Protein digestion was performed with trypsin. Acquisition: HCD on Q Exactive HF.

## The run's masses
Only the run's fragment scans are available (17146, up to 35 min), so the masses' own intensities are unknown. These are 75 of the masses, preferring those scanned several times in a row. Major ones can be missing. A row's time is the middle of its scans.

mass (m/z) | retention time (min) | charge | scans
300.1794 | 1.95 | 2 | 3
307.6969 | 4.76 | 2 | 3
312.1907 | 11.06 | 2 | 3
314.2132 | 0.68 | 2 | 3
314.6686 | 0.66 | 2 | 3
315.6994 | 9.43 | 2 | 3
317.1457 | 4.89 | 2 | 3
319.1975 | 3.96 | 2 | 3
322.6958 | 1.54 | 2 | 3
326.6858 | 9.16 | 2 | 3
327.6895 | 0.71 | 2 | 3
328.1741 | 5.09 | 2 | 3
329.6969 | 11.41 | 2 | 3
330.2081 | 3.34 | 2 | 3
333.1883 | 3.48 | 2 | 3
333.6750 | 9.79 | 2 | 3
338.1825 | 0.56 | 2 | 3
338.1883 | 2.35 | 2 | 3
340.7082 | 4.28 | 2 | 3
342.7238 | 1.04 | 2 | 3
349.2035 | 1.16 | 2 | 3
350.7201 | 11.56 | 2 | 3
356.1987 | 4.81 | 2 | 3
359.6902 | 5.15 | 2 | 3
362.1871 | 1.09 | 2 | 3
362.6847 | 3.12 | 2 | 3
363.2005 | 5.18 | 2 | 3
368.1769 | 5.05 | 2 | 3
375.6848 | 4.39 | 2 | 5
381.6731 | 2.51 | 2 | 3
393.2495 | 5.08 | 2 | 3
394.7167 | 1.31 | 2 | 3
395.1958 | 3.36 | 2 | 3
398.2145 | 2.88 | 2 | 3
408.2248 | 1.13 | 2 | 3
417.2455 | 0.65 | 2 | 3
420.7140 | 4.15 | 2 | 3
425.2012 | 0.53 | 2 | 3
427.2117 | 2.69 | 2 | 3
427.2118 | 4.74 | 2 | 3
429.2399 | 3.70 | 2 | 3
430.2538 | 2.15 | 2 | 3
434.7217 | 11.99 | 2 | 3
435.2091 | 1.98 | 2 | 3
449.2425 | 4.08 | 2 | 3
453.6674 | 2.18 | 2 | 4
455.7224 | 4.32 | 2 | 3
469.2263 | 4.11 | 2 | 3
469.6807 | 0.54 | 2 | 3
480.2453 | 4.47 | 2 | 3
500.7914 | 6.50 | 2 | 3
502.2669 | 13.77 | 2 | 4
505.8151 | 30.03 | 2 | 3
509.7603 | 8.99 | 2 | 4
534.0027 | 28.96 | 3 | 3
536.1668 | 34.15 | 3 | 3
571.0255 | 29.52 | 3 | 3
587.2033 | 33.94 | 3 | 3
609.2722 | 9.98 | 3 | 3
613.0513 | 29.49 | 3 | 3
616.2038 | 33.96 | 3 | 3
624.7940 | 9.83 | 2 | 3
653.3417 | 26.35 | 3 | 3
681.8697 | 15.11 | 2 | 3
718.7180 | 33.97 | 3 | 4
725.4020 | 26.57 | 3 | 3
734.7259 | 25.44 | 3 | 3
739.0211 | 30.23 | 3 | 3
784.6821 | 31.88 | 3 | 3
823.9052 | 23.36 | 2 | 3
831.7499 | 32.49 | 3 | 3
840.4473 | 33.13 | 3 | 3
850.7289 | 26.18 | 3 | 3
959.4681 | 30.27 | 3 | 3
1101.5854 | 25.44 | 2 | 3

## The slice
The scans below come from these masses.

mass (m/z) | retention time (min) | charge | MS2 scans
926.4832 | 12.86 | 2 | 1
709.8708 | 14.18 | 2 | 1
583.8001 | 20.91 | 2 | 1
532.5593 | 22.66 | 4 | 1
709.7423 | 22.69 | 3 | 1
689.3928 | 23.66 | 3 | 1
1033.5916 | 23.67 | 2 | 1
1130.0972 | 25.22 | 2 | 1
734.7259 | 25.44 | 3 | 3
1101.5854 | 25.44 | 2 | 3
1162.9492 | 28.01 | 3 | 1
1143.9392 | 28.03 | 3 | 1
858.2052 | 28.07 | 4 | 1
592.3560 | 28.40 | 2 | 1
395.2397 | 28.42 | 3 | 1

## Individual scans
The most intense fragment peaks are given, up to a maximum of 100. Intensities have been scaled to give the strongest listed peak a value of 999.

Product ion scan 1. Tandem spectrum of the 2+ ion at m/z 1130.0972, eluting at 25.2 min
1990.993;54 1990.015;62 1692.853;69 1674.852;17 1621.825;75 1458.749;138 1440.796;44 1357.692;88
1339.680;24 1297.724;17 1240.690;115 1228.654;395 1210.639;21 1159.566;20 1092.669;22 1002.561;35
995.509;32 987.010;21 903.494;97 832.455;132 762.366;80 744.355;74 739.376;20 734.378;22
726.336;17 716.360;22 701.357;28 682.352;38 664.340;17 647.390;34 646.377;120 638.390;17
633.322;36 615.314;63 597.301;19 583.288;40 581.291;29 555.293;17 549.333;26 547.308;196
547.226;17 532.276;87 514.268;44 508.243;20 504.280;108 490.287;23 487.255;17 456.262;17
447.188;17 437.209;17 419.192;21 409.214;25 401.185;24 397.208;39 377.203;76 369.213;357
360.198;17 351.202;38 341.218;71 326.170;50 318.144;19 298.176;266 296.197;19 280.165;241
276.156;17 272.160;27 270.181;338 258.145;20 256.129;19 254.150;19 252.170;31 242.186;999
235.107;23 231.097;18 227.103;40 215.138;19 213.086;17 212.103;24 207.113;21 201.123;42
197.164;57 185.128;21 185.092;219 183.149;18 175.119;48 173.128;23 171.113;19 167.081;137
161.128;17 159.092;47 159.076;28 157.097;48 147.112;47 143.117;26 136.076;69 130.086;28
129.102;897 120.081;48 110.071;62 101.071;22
Peak labels:
- 147.11: y1+
- 276.16: y2+
- 377.20: y3+
- 490.29: y4+
- 547.31: y5+
- 646.38: y6+
- 832.46: y7+
- 903.49: y8+
- 1002.56: y9+
- 1228.65: y11+
- 1357.69: y12+
- 1458.75: y13+
- 1621.83: y14+
- 1692.85: y15+
- 1990.02: y18+
- 995.51: y18++
- 157.10: b1+
- 270.18: b2+
- 638.39: b6+
- 130.09: y1-NH3+
- 258.15: y2-H2O+
- 1210.64: y11-H2O+
- 1339.68: y12-H2O+
- 1674.85: y15-H2O+
- 987.01: y18-NH3++
- 252.17: b2-H2O+
- 549.33: b5-H2O+
- 129.10: a1+
- 242.19: a2+
- 143.12: int VA-CO
- 167.08: int PS-H2O
- 171.11: int VA
- 173.13: int SI-CO
- 185.09: int PS
- 185.13: int IA
- 201.12: int SI
- 207.11: int AY-CO
- 213.09: int TE-H2O
- 215.14: int LT
- 227.10: int EP
- 231.10: int TE
- 235.11: int AY
- 254.15: int SIA-H2O
- 272.16: int SIA
- 280.17: int IPS-H2O
- 298.18: int IPS
- 326.17: int PEV
- 369.21: int PSIA
- 397.21: int PEVA
- 456.26: int VAWV
- 532.28: int PSIAY
- 583.29: int PEVAW
- 633.32: int PSIAYT
- 682.35: int PEVAWV
- 136.08: imm(Y)
- 159.09: imm(W)
What it could be:
1. (cam)-VIPSIAYTEPEVAWVGLTEK, 90%

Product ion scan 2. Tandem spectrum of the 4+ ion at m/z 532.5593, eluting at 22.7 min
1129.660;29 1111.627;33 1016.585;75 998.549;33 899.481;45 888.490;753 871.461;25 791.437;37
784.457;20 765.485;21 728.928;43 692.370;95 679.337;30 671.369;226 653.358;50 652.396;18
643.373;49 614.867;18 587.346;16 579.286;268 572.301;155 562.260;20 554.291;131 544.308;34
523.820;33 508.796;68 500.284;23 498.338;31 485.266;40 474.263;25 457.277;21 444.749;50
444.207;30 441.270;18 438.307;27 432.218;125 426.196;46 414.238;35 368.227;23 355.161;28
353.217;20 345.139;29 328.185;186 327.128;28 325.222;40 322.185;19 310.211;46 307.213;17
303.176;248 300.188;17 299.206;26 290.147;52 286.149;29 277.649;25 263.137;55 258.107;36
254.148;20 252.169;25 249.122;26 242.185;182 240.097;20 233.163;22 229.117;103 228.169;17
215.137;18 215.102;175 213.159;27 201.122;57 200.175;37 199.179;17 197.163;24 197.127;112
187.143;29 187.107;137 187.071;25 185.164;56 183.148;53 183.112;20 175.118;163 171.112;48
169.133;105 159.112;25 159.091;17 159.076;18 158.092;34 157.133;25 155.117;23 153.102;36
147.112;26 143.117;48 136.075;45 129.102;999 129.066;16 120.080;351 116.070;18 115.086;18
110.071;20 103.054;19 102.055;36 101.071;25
Peak labels:
- 175.12: y1+
- 303.18: y2+
- 432.22: y3+
- 579.29: y4+
- 290.15: y4++
- 692.37: y5+
- 791.44: y6+
- 888.49: y7+
- 444.75: y7++
- 1016.59: y8+
- 508.80: y8++
- 1129.66: y9+
- 614.87: y10++
- 728.93: y12++
- 228.17: b2+
- 299.21: b3+
- 485.27: b5+
- 572.30: b6+
- 671.37: b7+
- 784.46: b8+
- 899.48: b9+
- 998.55: b10+
- 1111.63: b11+
- 158.09: y1-NH3+
- 286.15: y2-NH3+
- 562.26: y4-NH3+
- 871.46: y7-NH3+
- 500.28: y8-NH3++
- 554.29: b6-H2O+
- 277.65: b6-H2O++
- 653.36: b7-H2O+
- 200.18: a2+
- 457.28: a5+
- 544.31: a6+
- 643.37: a7+
- 143.12: int VA-CO
- 159.08: int AS
- 159.11: int SV-CO
- 169.13: int PV-CO
- 171.11: int VA
- 185.16: int VL-CO
- 187.07: int AD
- 187.11: int SV
- 197.13: int PV
- 201.12: int LD-CO
- 213.16: int VL
- 215.10: int DV
- 229.12: int LD
- 240.10: int EQ-H2O
- 242.19: int LK
- 258.11: int EQ
- 300.19: int SVL
- 310.21: int PVI
- 325.22: int KPV
- 328.19: int VLD
- 345.14: int ADAS
- 438.31: int VLKP
- 441.27: int LDVL
- 101.07: imm(Q)
- 102.06: imm(E)
- 120.08: imm(F)
What it could be:
1. KVADASVLDVLKPVIFEQR, 99%

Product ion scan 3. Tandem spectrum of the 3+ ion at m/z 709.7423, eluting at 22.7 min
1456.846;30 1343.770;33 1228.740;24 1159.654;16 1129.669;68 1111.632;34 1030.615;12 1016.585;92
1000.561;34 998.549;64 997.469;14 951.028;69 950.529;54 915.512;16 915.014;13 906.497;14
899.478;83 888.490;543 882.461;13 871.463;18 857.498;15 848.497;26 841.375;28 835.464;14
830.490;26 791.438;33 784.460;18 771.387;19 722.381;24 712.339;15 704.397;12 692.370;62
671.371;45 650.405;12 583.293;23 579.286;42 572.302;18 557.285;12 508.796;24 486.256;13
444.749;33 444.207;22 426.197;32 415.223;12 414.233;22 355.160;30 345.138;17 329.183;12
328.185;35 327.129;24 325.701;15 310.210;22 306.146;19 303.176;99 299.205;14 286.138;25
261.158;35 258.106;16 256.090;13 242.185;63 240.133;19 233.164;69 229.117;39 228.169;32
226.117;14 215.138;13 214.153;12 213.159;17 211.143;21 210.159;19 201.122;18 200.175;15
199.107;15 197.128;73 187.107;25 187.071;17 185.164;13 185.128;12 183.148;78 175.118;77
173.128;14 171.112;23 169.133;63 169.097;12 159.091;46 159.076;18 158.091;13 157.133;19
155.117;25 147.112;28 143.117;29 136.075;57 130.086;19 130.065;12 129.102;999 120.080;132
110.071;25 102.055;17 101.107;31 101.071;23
Same neutral mass as scan 2, at another charge and at about the same time. The peaks in common include scan 2's y4+, y5+, y6+, y7+, y7++, y8+, y8++ and y9+.
Peak labels:
- 175.12: y1+
- 303.18: y2+
- 579.29: y4+
- 692.37: y5+
- 791.44: y6+
- 888.49: y7+
- 444.75: y7++
- 1016.59: y8+
- 508.80: y8++
- 1129.67: y9+
- 1228.74: y10+
- 1343.77: y11+
- 1456.85: y12+
- 857.50: y15++
- 915.01: y16++
- 950.53: y17++
- 228.17: b2+
- 299.21: b3+
- 414.23: b4+
- 572.30: b6+
- 671.37: b7+
- 784.46: b8+
- 899.48: b9+
- 998.55: b10+
- 1111.63: b11+
- 848.50: b16++
- 158.09: y1-NH3+
- 871.46: y7-NH3+
- 906.50: y16-NH3++
- 210.16: b2-H2O+
- 211.14: b2-NH3+
- 199.11: b4-NH3++
- 882.46: b9-NH3+
- 101.11: a1+
- 200.18: a2+
- 143.12: int VA-CO
- 159.08: int AS
- 169.10: int SV-H2O
- 169.13: int PV-CO
- 171.11: int VA
- 185.16: int VL-CO
- 187.07: int AD
- 187.11: int SV
- 197.13: int PV
- 201.12: int LD-CO
- 213.16: int VL
- 229.12: int LD
- 233.16: int IF-CO
- 242.19: int LK
- 258.11: int EQ
- 261.16: int IF
- 286.14: int VAD
- 310.21: int PVI
- 328.19: int VLD
- 345.14: int ADAS
- 101.07: imm(Q)
- 102.06: imm(E)
- 120.08: imm(F)
- 915.51: y16++ iso1
- 951.03: y17++ iso1
What it could be:
1. KVADASVLDVLKPVIFEQR, 99%

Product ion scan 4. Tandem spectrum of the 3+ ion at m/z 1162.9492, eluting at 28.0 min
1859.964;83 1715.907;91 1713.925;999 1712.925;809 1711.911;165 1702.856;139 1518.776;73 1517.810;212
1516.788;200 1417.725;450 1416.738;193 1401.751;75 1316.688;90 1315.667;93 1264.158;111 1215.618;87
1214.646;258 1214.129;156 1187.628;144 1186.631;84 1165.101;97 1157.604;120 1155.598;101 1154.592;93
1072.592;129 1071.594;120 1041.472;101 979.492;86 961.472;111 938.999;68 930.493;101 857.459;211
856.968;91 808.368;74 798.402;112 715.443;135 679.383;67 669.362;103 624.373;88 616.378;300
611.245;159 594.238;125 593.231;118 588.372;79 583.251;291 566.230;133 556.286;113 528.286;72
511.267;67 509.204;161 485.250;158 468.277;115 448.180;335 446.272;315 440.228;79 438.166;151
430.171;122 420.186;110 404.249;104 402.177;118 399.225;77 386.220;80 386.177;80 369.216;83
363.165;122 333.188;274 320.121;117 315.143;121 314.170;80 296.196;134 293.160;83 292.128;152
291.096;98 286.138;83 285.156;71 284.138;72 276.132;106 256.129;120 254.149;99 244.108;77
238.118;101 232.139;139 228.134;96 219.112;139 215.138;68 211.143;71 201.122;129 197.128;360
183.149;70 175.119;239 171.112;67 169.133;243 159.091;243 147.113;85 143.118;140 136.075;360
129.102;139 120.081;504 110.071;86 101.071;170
Peak labels:
- 147.11: y1+
- 404.25: y4+
- 588.37: y6+
- 1702.86: y17+
- 1214.13: y25++
- 171.11: b2+
- 228.13: b3+
- 485.25: b5+
- 556.29: b6+
- 669.36: b7+
- 798.40: b8+
- 961.47: b9+
- 1315.67: b13+
- 1416.74: b14+
- 129.10: y1-H2O+
- 143.12: a2+
- 110.07: imm(H)
- 120.08: imm(F)
- 136.08: imm(Y)
- 159.09: imm(W)
What it could be:
1. AVGWAALEYVTPGTIVGVGTGSTAAH(cam)FIDALGSIK, 30%

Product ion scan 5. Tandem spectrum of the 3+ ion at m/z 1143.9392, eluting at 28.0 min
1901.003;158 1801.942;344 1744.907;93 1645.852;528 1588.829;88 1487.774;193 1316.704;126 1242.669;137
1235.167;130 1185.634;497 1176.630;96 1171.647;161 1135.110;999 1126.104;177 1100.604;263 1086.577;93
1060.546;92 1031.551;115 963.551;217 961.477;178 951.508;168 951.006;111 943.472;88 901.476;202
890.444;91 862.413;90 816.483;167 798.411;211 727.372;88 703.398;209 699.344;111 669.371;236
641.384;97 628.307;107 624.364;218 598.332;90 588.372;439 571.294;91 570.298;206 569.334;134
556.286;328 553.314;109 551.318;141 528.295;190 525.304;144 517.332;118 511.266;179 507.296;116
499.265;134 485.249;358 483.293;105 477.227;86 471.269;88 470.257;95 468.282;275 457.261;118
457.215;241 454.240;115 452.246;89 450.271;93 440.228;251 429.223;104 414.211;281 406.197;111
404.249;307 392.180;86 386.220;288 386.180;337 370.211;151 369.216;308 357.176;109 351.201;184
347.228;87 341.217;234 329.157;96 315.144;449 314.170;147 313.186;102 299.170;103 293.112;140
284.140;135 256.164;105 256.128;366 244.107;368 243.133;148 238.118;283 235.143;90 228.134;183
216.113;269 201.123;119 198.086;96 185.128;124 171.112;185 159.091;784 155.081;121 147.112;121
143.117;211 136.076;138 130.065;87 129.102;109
Peak labels:
- 147.11: y1+
- 347.23: y3+
- 404.25: y4+
- 517.33: y5+
- 588.37: y6+
- 703.40: y7+
- 816.48: y8+
- 963.55: y9+
- 1100.60: y10+
- 1171.65: y11+
- 1242.67: y12+
- 1487.77: y15+
- 1588.83: y16+
- 1645.85: y17+
- 1744.91: y18+
- 1801.94: y19+
- 901.48: y19++
- 1901.00: y20+
- 951.01: y20++
- 1086.58: y23++
- 1135.11: y24++
- 1185.63: y25++
- 1235.17: y26++
- 1316.70: y27++
- 171.11: b2+
- 228.13: b3+
- 414.21: b4+
- 485.25: b5+
- 556.29: b6+
- 669.37: b7+
- 798.41: b8+
- 961.48: b9+
- 1060.55: b10+
- 129.10: y1-H2O+
- 1126.10: y24-H2O++
- 1176.63: y25-H2O++
- 943.47: b9-H2O+
- 143.12: a2+
- 386.22: a4+
- 528.30: a6+
- 155.08: int PG
- 185.13: int AL
- 201.12: int VT
- 216.11: int GW-CO
- 238.12: int TPG-H2O
- 243.13: int LE
- 244.11: int GW
- 256.13: int TPG
- 256.16: int AAL
- 293.11: int EY
- 313.19: int VGVG
- 314.17: int ALE
- 315.14: int GWA
- 329.16: int WAA
- 357.18: int TPGT
- 386.18: int GWAA
- 392.18: int EYV
- 406.20: int LEY
- 468.28: int PGTIV
- 525.30: int PGTIVG
- 136.08: imm(Y)
- 159.09: imm(W)
- 951.51: y20++ iso1
What it could be:
1. AVGWAALEYVTPGTIVGVGTGSTAAHFIDALGSIK, 99%

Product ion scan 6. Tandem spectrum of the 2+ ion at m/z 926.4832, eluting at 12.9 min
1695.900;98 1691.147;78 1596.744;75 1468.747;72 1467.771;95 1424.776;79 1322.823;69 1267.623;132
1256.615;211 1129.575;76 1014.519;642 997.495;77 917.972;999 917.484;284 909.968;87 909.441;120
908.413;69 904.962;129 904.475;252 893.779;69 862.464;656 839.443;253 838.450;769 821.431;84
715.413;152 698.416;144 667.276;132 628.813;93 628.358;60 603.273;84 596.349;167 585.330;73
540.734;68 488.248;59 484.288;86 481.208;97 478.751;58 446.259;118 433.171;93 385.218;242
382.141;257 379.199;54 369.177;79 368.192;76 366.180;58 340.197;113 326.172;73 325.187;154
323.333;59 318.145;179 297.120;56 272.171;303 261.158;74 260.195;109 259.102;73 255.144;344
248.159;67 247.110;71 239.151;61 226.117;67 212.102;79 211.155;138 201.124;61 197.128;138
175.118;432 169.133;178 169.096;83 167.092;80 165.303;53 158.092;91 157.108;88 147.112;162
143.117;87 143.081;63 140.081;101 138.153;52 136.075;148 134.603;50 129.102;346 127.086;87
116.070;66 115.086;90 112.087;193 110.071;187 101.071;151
Peak labels: no assignments
What it could be: no reliable match

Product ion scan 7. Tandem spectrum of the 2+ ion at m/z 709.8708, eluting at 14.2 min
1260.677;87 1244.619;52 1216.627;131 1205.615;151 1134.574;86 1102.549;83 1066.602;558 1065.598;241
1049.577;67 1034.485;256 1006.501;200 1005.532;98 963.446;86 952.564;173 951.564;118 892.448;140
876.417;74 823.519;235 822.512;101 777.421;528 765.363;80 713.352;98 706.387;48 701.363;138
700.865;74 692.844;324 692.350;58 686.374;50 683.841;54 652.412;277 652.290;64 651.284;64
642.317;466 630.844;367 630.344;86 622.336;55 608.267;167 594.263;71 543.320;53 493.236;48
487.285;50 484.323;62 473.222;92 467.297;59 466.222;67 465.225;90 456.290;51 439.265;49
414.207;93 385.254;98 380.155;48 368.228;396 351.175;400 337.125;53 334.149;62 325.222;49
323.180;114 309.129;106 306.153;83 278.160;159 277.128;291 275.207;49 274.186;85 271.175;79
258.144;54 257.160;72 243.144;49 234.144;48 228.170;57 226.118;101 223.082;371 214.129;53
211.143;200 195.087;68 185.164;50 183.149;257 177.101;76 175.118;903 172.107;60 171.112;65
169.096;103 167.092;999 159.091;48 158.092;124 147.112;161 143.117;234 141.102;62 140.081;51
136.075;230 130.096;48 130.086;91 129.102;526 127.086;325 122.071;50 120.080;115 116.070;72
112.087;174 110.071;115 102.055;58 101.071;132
Peak labels:
- 175.12: y1+
- 385.25: y3+
- 456.29: y4+
- 543.32: y5+
- 706.39: y6+
- 777.42: y7+
- 892.45: y8+
- 1005.53: y9+
- 1134.57: y10+
- 1205.62: y11+
- 214.13: b1+
- 414.21: b3+
- 642.32: b5+
- 713.35: b6+
- 876.42: b7+
- 963.45: b8+
- 1034.49: b9+
- 1244.62: b11+
- 158.09: y1-NH3+
- 271.18: y2-NH3+
- 368.23: y3-NH3+
- 439.27: y4-NH3+
- 473.22: b8-H2O++
- 1216.63: a11+
- 700.87: prec-H2O++
- 701.36: prec-NH3++
- 102.06: imm(E)
- 112.09: imm(R-NH3)
- 136.08: imm(Y)
What it could be:
1. (cam)-RAELDAYSAPIR, 90%

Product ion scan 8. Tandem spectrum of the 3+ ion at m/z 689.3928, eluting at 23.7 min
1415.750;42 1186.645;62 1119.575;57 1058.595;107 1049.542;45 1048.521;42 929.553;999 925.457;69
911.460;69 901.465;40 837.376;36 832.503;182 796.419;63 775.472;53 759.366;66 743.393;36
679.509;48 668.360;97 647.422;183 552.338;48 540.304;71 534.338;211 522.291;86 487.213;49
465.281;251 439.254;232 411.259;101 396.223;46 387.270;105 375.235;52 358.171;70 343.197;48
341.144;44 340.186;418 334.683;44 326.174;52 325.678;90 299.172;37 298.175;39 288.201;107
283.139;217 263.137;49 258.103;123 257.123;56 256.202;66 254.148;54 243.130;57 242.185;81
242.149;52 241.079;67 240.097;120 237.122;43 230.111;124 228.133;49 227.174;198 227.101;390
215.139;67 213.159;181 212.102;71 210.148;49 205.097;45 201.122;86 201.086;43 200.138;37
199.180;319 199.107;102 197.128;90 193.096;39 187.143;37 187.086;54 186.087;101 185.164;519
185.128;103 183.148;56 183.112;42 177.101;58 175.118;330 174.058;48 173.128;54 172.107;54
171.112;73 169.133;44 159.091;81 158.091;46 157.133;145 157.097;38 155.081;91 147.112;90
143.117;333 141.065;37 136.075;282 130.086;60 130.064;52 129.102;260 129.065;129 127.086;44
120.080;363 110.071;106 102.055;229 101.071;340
Peak labels:
- 175.12: y1+
- 288.20: y2+
- 387.27: y3+
- 534.34: y4+
- 647.42: y5+
- 775.47: y6+
- 832.50: y7+
- 929.55: y8+
- 465.28: y8++
- 1058.60: y9+
- 1186.65: y10+
- 1415.75: y12+
- 213.16: b2+
- 439.25: b4+
- 552.34: b5+
- 158.09: y1-NH3+
- 185.16: a2+
- 411.26: a4+
- 283.14: int PGQ
- 299.17: int GQL
- 340.19: int PEL
- 358.17: int TQQ
- 396.22: int PGQL
- 487.21: int TQQE
- 540.30: int PELVT
- 668.36: int PELVTQ
- 101.07: imm(Q)
- 102.06: imm(E)
- 120.08: imm(F)
What it could be:
1. LVPELVTQQEPGQLFVIR, 99%

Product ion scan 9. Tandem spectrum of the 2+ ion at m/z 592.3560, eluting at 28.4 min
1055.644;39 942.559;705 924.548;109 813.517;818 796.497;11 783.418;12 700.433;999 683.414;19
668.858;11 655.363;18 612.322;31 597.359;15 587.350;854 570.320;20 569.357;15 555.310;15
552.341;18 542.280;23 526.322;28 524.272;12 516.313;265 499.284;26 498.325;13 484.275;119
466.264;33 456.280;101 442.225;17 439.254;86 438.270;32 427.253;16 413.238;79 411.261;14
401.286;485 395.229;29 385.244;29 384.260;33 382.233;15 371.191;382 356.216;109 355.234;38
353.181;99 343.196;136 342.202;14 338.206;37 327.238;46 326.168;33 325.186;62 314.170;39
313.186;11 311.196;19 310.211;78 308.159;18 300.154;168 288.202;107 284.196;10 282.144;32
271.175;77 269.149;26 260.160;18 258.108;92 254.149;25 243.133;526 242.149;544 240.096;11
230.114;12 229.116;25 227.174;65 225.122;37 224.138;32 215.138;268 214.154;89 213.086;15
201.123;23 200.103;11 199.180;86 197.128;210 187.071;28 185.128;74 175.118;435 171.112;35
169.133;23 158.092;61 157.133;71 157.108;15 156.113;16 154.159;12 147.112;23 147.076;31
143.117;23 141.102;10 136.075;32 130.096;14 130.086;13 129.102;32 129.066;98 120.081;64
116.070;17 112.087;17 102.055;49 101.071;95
Peak labels:
- 175.12: y1+
- 288.20: y2+
- 401.29: y3+
- 516.31: y4+
- 587.35: y5+
- 700.43: y6+
- 813.52: y7+
- 942.56: y8+
- 1055.64: y9+
- 129.07: b2+
- 242.15: b3+
- 371.19: b4+
- 484.28: b5+
- 597.36: b6+
- 783.42: b8+
- 157.11: y1-H2O+
- 158.09: y1-NH3+
- 271.18: y2-NH3+
- 384.26: y3-NH3+
- 499.28: y4-NH3+
- 570.32: y5-NH3+
- 796.50: y7-NH3+
- 924.55: y8-H2O+
- 224.14: b3-H2O+
- 353.18: b4-H2O+
- 466.26: b5-H2O+
- 101.07: a2+
- 214.15: a3+
- 343.20: a4+
- 456.28: a5+
- 157.13: int AI-CO
- 185.13: int AI
- 187.07: int AD
- 199.18: int LI-CO
- 201.12: int DL-CO
- 215.14: int IE-CO
- 225.12: int IE-H2O
- 227.17: int LI
- 229.12: int DL
- 243.13: int IE
- 300.15: int IAD
- 314.17: int AIE
- 338.21: int IEL-H2O
- 342.20: int DLL
- 356.22: int IEL
- 413.24: int LIAD
- 427.25: int AIEL
- 102.06: imm(E)
- 112.09: imm(R-NH3)
What it could be:
1. GAIELIADLLR, 99%

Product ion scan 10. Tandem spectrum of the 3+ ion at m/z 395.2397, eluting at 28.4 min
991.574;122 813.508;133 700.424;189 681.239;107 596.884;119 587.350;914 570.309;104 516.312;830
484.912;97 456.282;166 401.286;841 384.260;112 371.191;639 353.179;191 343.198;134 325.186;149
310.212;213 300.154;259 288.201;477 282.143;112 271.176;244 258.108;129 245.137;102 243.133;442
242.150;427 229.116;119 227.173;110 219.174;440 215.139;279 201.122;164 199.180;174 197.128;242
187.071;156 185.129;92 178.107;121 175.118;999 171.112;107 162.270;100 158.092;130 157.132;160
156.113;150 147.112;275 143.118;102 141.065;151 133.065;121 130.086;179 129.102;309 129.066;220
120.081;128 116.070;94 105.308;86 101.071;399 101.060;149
Same neutral mass as scan 9, in a different charge state and at about the same time. Shared peaks include that scan's b4+, y1+, y2+, y3+, y4+, y5+, y6+ and y7+.
Peak labels:
- 175.12: y1+
- 288.20: y2+
- 401.29: y3+
- 516.31: y4+
- 587.35: y5+
- 700.42: y6+
- 813.51: y7+
- 129.07: b2+
- 242.15: b3+
- 371.19: b4+
- 158.09: y1-NH3+
- 271.18: y2-NH3+
- 384.26: y3-NH3+
- 353.18: b4-H2O+
- 991.57: b10-H2O+
- 101.07: a2+
- 343.20: a4+
- 157.13: int AI-CO
- 185.13: int AI
- 187.07: int AD
- 199.18: int LI-CO
- 201.12: int DL-CO
- 215.14: int IE-CO
- 227.17: int LI
- 229.12: int DL
- 243.13: int IE
- 300.15: int IAD
What it could be:
1. GAIELIADLLR, 99%

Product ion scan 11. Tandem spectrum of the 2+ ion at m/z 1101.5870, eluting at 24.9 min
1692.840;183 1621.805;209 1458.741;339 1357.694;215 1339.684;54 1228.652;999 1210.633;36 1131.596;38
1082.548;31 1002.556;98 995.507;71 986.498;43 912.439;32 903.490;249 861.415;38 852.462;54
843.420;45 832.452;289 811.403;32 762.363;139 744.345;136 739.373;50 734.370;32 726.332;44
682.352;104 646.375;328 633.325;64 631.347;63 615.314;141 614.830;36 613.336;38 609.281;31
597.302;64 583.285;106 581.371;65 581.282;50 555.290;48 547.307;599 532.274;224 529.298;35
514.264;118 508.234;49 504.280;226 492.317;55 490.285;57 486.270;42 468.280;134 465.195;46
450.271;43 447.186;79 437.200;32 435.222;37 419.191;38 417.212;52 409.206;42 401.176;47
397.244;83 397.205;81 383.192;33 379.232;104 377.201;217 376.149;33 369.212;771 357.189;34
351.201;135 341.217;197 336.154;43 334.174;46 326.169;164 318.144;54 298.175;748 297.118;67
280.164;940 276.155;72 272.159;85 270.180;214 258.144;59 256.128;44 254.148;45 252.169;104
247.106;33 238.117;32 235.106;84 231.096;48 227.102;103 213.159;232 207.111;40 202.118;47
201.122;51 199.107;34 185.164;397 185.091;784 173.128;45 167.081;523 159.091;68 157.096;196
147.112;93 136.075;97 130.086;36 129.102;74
Relative to scan 1, the neutral mass is about 57.02 Da lighter. Recurring here: scan 1's y8+, y9+, y11+, y12+, y13+, y14+, y15+ and y18++. Moved by the same mass: that scan's b2+ to 213.16.
Peak labels:
- 147.11: y1+
- 276.16: y2+
- 377.20: y3+
- 490.29: y4+
- 547.31: y5+
- 646.38: y6+
- 832.45: y7+
- 903.49: y8+
- 1002.56: y9+
- 1131.60: y10+
- 1228.65: y11+
- 614.83: y11++
- 1357.69: y12+
- 1458.74: y13+
- 1621.81: y14+
- 811.40: y14++
- 1692.84: y15+
- 995.51: y18++
- 213.16: b2+
- 397.24: b4+
- 129.10: y1-H2O+
- 130.09: y1-NH3+
- 258.14: y2-H2O+
- 529.30: y5-H2O+
- 1210.63: y11-H2O+
- 1339.68: y12-H2O+
- 986.50: y18-H2O++
- 379.23: b4-H2O+
- 492.32: b5-H2O+
- 185.16: a2+
- 254.15: int SIA-H2O
- 270.18: int VGL
- 272.16: int SIA
- 280.16: int IPS-H2O
- 298.18: int IPS
- 318.14: int AYT-H2O
- 326.17: int PEV
- 336.15: int AYT
- 357.19: int VAW
- 369.21: int PSIA
- 397.21: int PEVA
- 435.22: int SIAY
- 465.20: int AYTE
- 532.27: int PSIAY
- 583.29: int PEVAW
- 633.33: int PSIAYT
- 682.35: int PEVAWV
- 136.08: imm(Y)
- 159.09: imm(W)
What it could be:
1. VIPSIAYTEPEVAWVGLTEK, 99%

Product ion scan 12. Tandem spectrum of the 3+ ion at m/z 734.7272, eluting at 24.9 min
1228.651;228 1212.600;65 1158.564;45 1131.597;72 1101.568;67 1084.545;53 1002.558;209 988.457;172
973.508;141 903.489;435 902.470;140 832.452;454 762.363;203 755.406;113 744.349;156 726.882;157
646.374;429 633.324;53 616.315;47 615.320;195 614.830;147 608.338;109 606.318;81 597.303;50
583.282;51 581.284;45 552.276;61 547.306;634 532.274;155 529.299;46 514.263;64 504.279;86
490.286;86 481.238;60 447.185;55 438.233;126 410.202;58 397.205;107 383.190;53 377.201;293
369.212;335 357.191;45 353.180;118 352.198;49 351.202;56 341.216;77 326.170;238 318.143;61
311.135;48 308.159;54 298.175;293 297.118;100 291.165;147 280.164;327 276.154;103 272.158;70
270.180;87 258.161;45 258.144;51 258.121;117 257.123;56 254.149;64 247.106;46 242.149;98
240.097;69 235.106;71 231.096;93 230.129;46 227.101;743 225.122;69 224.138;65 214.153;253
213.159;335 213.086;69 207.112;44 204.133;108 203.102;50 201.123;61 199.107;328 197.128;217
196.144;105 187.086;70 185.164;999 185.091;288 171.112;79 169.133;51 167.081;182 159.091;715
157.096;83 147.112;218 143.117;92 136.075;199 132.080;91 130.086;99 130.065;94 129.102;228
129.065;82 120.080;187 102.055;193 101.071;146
The same neutral mass as scan 11, at another charge and at about the same time. Recurring here: scan 11's y5+, y6+, y7+, y8+, y9+, y10+, y11+ and y11++.
Peak labels:
- 147.11: y1+
- 276.15: y2+
- 377.20: y3+
- 490.29: y4+
- 547.31: y5+
- 646.37: y6+
- 832.45: y7+
- 903.49: y8+
- 1002.56: y9+
- 1131.60: y10+
- 1228.65: y11+
- 614.83: y11++
- 213.16: b2+
- 129.10: y1-H2O+
- 130.09: y1-NH3+
- 258.14: y2-H2O+
- 529.30: y5-H2O+
- 606.32: y11-NH3++
- 185.16: a2+
- 254.15: int SIA-H2O
- 270.18: int VGL
- 272.16: int SIA
- 280.16: int IPS-H2O
- 298.18: int IPS
- 308.16: int PEV-H2O
- 326.17: int PEV
- 357.19: int VAW
- 369.21: int PSIA
- 397.21: int PEVA
- 532.27: int PSIAY
- 583.28: int PEVAW
- 633.32: int PSIAYT
- 102.06: imm(E)
- 136.08: imm(Y)
- 159.09: imm(W)
What it could be:
1. VIPSIAYTEPEVAWVGLTEK, 99%

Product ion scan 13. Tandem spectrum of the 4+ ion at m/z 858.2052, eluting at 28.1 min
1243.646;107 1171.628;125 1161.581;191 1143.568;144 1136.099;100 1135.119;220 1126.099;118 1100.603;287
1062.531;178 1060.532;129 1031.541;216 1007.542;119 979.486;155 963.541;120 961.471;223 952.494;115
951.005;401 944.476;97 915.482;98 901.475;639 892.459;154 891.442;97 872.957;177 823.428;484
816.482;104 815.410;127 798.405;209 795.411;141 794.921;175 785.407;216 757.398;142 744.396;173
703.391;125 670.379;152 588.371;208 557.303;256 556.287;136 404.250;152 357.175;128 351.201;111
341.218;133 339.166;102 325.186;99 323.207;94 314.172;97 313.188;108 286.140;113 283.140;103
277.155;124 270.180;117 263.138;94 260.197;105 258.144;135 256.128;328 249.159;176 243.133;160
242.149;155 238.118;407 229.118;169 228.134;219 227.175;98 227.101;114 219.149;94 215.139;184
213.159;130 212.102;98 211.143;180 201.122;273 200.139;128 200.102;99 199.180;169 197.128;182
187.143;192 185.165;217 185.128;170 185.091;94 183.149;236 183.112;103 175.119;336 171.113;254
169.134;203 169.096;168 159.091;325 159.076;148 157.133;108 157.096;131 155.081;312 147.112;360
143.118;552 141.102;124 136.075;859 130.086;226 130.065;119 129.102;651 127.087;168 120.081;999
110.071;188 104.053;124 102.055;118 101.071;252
The same neutral mass as scan 5, at another charge and at about the same time. Shared peaks include scan 5's y7+, y8+, y9+, y10+, y11+, y19++, y20++ and y24++.
Peak labels:
- 147.11: y1+
- 260.20: y2+
- 404.25: y4+
- 588.37: y6+
- 703.39: y7+
- 816.48: y8+
- 963.54: y9+
- 1100.60: y10+
- 1171.63: y11+
- 744.40: y15++
- 794.92: y16++
- 823.43: y17++
- 872.96: y18++
- 901.48: y19++
- 951.01: y20++
- 1007.54: y21++
- 1135.12: y24++
- 171.11: b2+
- 228.13: b3+
- 556.29: b6+
- 798.41: b8+
- 961.47: b9+
- 1060.53: b10+
- 1161.58: b11+
- 129.10: y1-H2O+
- 130.09: y1-NH3+
- 892.46: y19-H2O++
- 1126.10: y24-H2O++
- 1143.57: b11-H2O+
- 143.12: a2+
- 200.14: a3+
- 127.09: int PG-CO
- 155.08: int PG
- 157.10: int VG
- 157.13: int AL-CO
- 159.08: int GT
- 183.11: int VT-H2O
- 185.13: int AL
- 185.17: int IV-CO
- 187.14: int TI-CO
- 197.13: int TI-H2O
- 201.12: int VT
- 213.16: int IV
- 215.14: int TI
- 229.12: int ID
- 238.12: int TPG-H2O
- 242.15: int ALG
- 243.13: int LE
- 256.13: int TPG
- 258.14: int VGT
- 263.14: int YV
- 270.18: int IVG
- 313.19: int VGVG
- 314.17: int ALE
- 357.18: int TPGT
- 102.06: imm(E)
- 110.07: imm(H)
- 120.08: imm(F)
- 136.08: imm(Y)
- 159.09: imm(W)
What it could be:
1. AVGWAALEYVTPGTIVGVGTGSTAAHFIDALGSIK, 99%

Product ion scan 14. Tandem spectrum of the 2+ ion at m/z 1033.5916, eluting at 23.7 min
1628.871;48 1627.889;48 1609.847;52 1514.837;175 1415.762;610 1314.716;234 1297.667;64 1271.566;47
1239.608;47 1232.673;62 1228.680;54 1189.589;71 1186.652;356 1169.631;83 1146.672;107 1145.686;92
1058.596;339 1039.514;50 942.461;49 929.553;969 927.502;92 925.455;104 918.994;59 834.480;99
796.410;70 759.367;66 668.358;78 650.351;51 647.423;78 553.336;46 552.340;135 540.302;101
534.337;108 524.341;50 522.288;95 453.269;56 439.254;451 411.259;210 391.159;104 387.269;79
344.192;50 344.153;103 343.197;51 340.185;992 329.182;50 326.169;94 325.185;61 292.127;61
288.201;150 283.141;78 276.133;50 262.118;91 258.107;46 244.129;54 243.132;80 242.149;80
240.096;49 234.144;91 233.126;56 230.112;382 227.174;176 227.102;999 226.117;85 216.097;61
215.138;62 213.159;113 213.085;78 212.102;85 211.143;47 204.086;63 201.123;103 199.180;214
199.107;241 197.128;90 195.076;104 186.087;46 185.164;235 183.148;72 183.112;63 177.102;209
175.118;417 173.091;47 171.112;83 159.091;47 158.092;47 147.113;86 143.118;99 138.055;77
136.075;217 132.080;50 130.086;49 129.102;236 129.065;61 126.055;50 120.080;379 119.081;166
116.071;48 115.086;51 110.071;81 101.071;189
The same neutral mass as scan 8, in a different charge state and at about the same time. The peaks in common include that scan's y2+, y3+, y4+, y5+, y8+, y9+, y10+ and y12+.
Peak labels:
- 175.12: y1+
- 288.20: y2+
- 387.27: y3+
- 534.34: y4+
- 647.42: y5+
- 929.55: y8+
- 1058.60: y9+
- 1186.65: y10+
- 1314.72: y11+
- 1415.76: y12+
- 1514.84: y13+
- 927.50: y16++
- 213.16: b2+
- 439.25: b4+
- 552.34: b5+
- 158.09: y1-NH3+
- 1169.63: y10-NH3+
- 918.99: y16-NH3++
- 185.16: a2+
- 411.26: a4+
- 524.34: a5+
- 283.14: int PGQ
- 326.17: int VPE
- 329.18: int VTQ
- 340.19: int PEL
- 540.30: int PELVT
- 668.36: int PELVTQ
- 101.07: imm(Q)
- 120.08: imm(F)
What it could be:
1. LVPELVTQQEPGQLFVIR, 90%

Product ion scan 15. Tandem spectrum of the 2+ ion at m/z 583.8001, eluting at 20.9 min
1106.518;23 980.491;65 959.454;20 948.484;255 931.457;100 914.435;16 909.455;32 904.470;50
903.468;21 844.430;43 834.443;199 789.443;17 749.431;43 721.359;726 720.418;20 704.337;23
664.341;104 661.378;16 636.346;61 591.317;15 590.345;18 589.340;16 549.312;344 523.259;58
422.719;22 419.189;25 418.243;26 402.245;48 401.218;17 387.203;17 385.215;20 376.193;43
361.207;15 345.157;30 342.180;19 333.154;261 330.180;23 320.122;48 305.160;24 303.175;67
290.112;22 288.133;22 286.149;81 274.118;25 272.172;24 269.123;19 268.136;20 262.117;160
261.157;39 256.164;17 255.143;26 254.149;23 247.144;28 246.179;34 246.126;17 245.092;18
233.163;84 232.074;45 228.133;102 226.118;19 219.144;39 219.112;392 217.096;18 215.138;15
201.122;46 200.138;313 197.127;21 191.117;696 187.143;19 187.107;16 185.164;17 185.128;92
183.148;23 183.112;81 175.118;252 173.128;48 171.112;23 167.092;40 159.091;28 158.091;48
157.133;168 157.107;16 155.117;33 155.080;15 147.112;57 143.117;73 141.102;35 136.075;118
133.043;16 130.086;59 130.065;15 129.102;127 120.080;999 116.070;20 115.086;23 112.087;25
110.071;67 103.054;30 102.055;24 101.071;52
Peak labels:
- 175.12: y1+
- 303.18: y2+
- 402.25: y3+
- 549.31: y4+
- 664.34: y5+
- 721.36: y6+
- 834.44: y7+
- 948.48: y8+
- 219.11: b2+
- 333.15: b3+
- 157.11: y1-H2O+
- 158.09: y1-NH3+
- 286.15: y2-NH3+
- 385.22: y3-NH3+
- 704.34: y6-NH3+
- 931.46: y8-NH3+
- 191.12: a2+
- 305.16: a3+
- 143.12: int IG-CO
- 171.11: int IG
- 200.14: int NI-CO
- 228.13: int NI
- 247.14: int FV
- 262.12: int FN
- 320.12: int GDF
- 419.19: int GDFV
- 101.07: imm(Q)
- 112.09: imm(R-NH3)
- 120.08: imm(F)
What it could be:
1. AFNIGDFVQR, 99%

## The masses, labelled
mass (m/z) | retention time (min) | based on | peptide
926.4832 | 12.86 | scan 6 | unlabelled
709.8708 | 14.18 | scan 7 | (cam)-RAELDAYSAPIR
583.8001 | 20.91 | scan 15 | AFNIGDFVQR
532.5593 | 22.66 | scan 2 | KVADASVLDVLKPVIFEQR
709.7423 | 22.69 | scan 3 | KVADASVLDVLKPVIFEQR
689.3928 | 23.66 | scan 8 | LVPELVTQQEPGQLFVIR
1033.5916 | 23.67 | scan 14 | LVPELVTQQEPGQLFVIR
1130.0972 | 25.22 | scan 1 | (cam)-VIPSIAYTEPEVAWVGLTEK
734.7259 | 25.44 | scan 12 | VIPSIAYTEPEVAWVGLTEK
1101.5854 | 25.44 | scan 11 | VIPSIAYTEPEVAWVGLTEK
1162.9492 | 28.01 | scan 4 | AVGWAALEYVTPGTIVGVGTGSTAAH(cam)FIDALGSIK (only a guess)
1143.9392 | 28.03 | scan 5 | AVGWAALEYVTPGTIVGVGTGSTAAHFIDALGSIK
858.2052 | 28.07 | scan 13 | AVGWAALEYVTPGTIVGVGTGSTAAHFIDALGSIK
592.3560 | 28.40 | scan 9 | GAIELIADLLR
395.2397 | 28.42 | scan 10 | GAIELIADLLR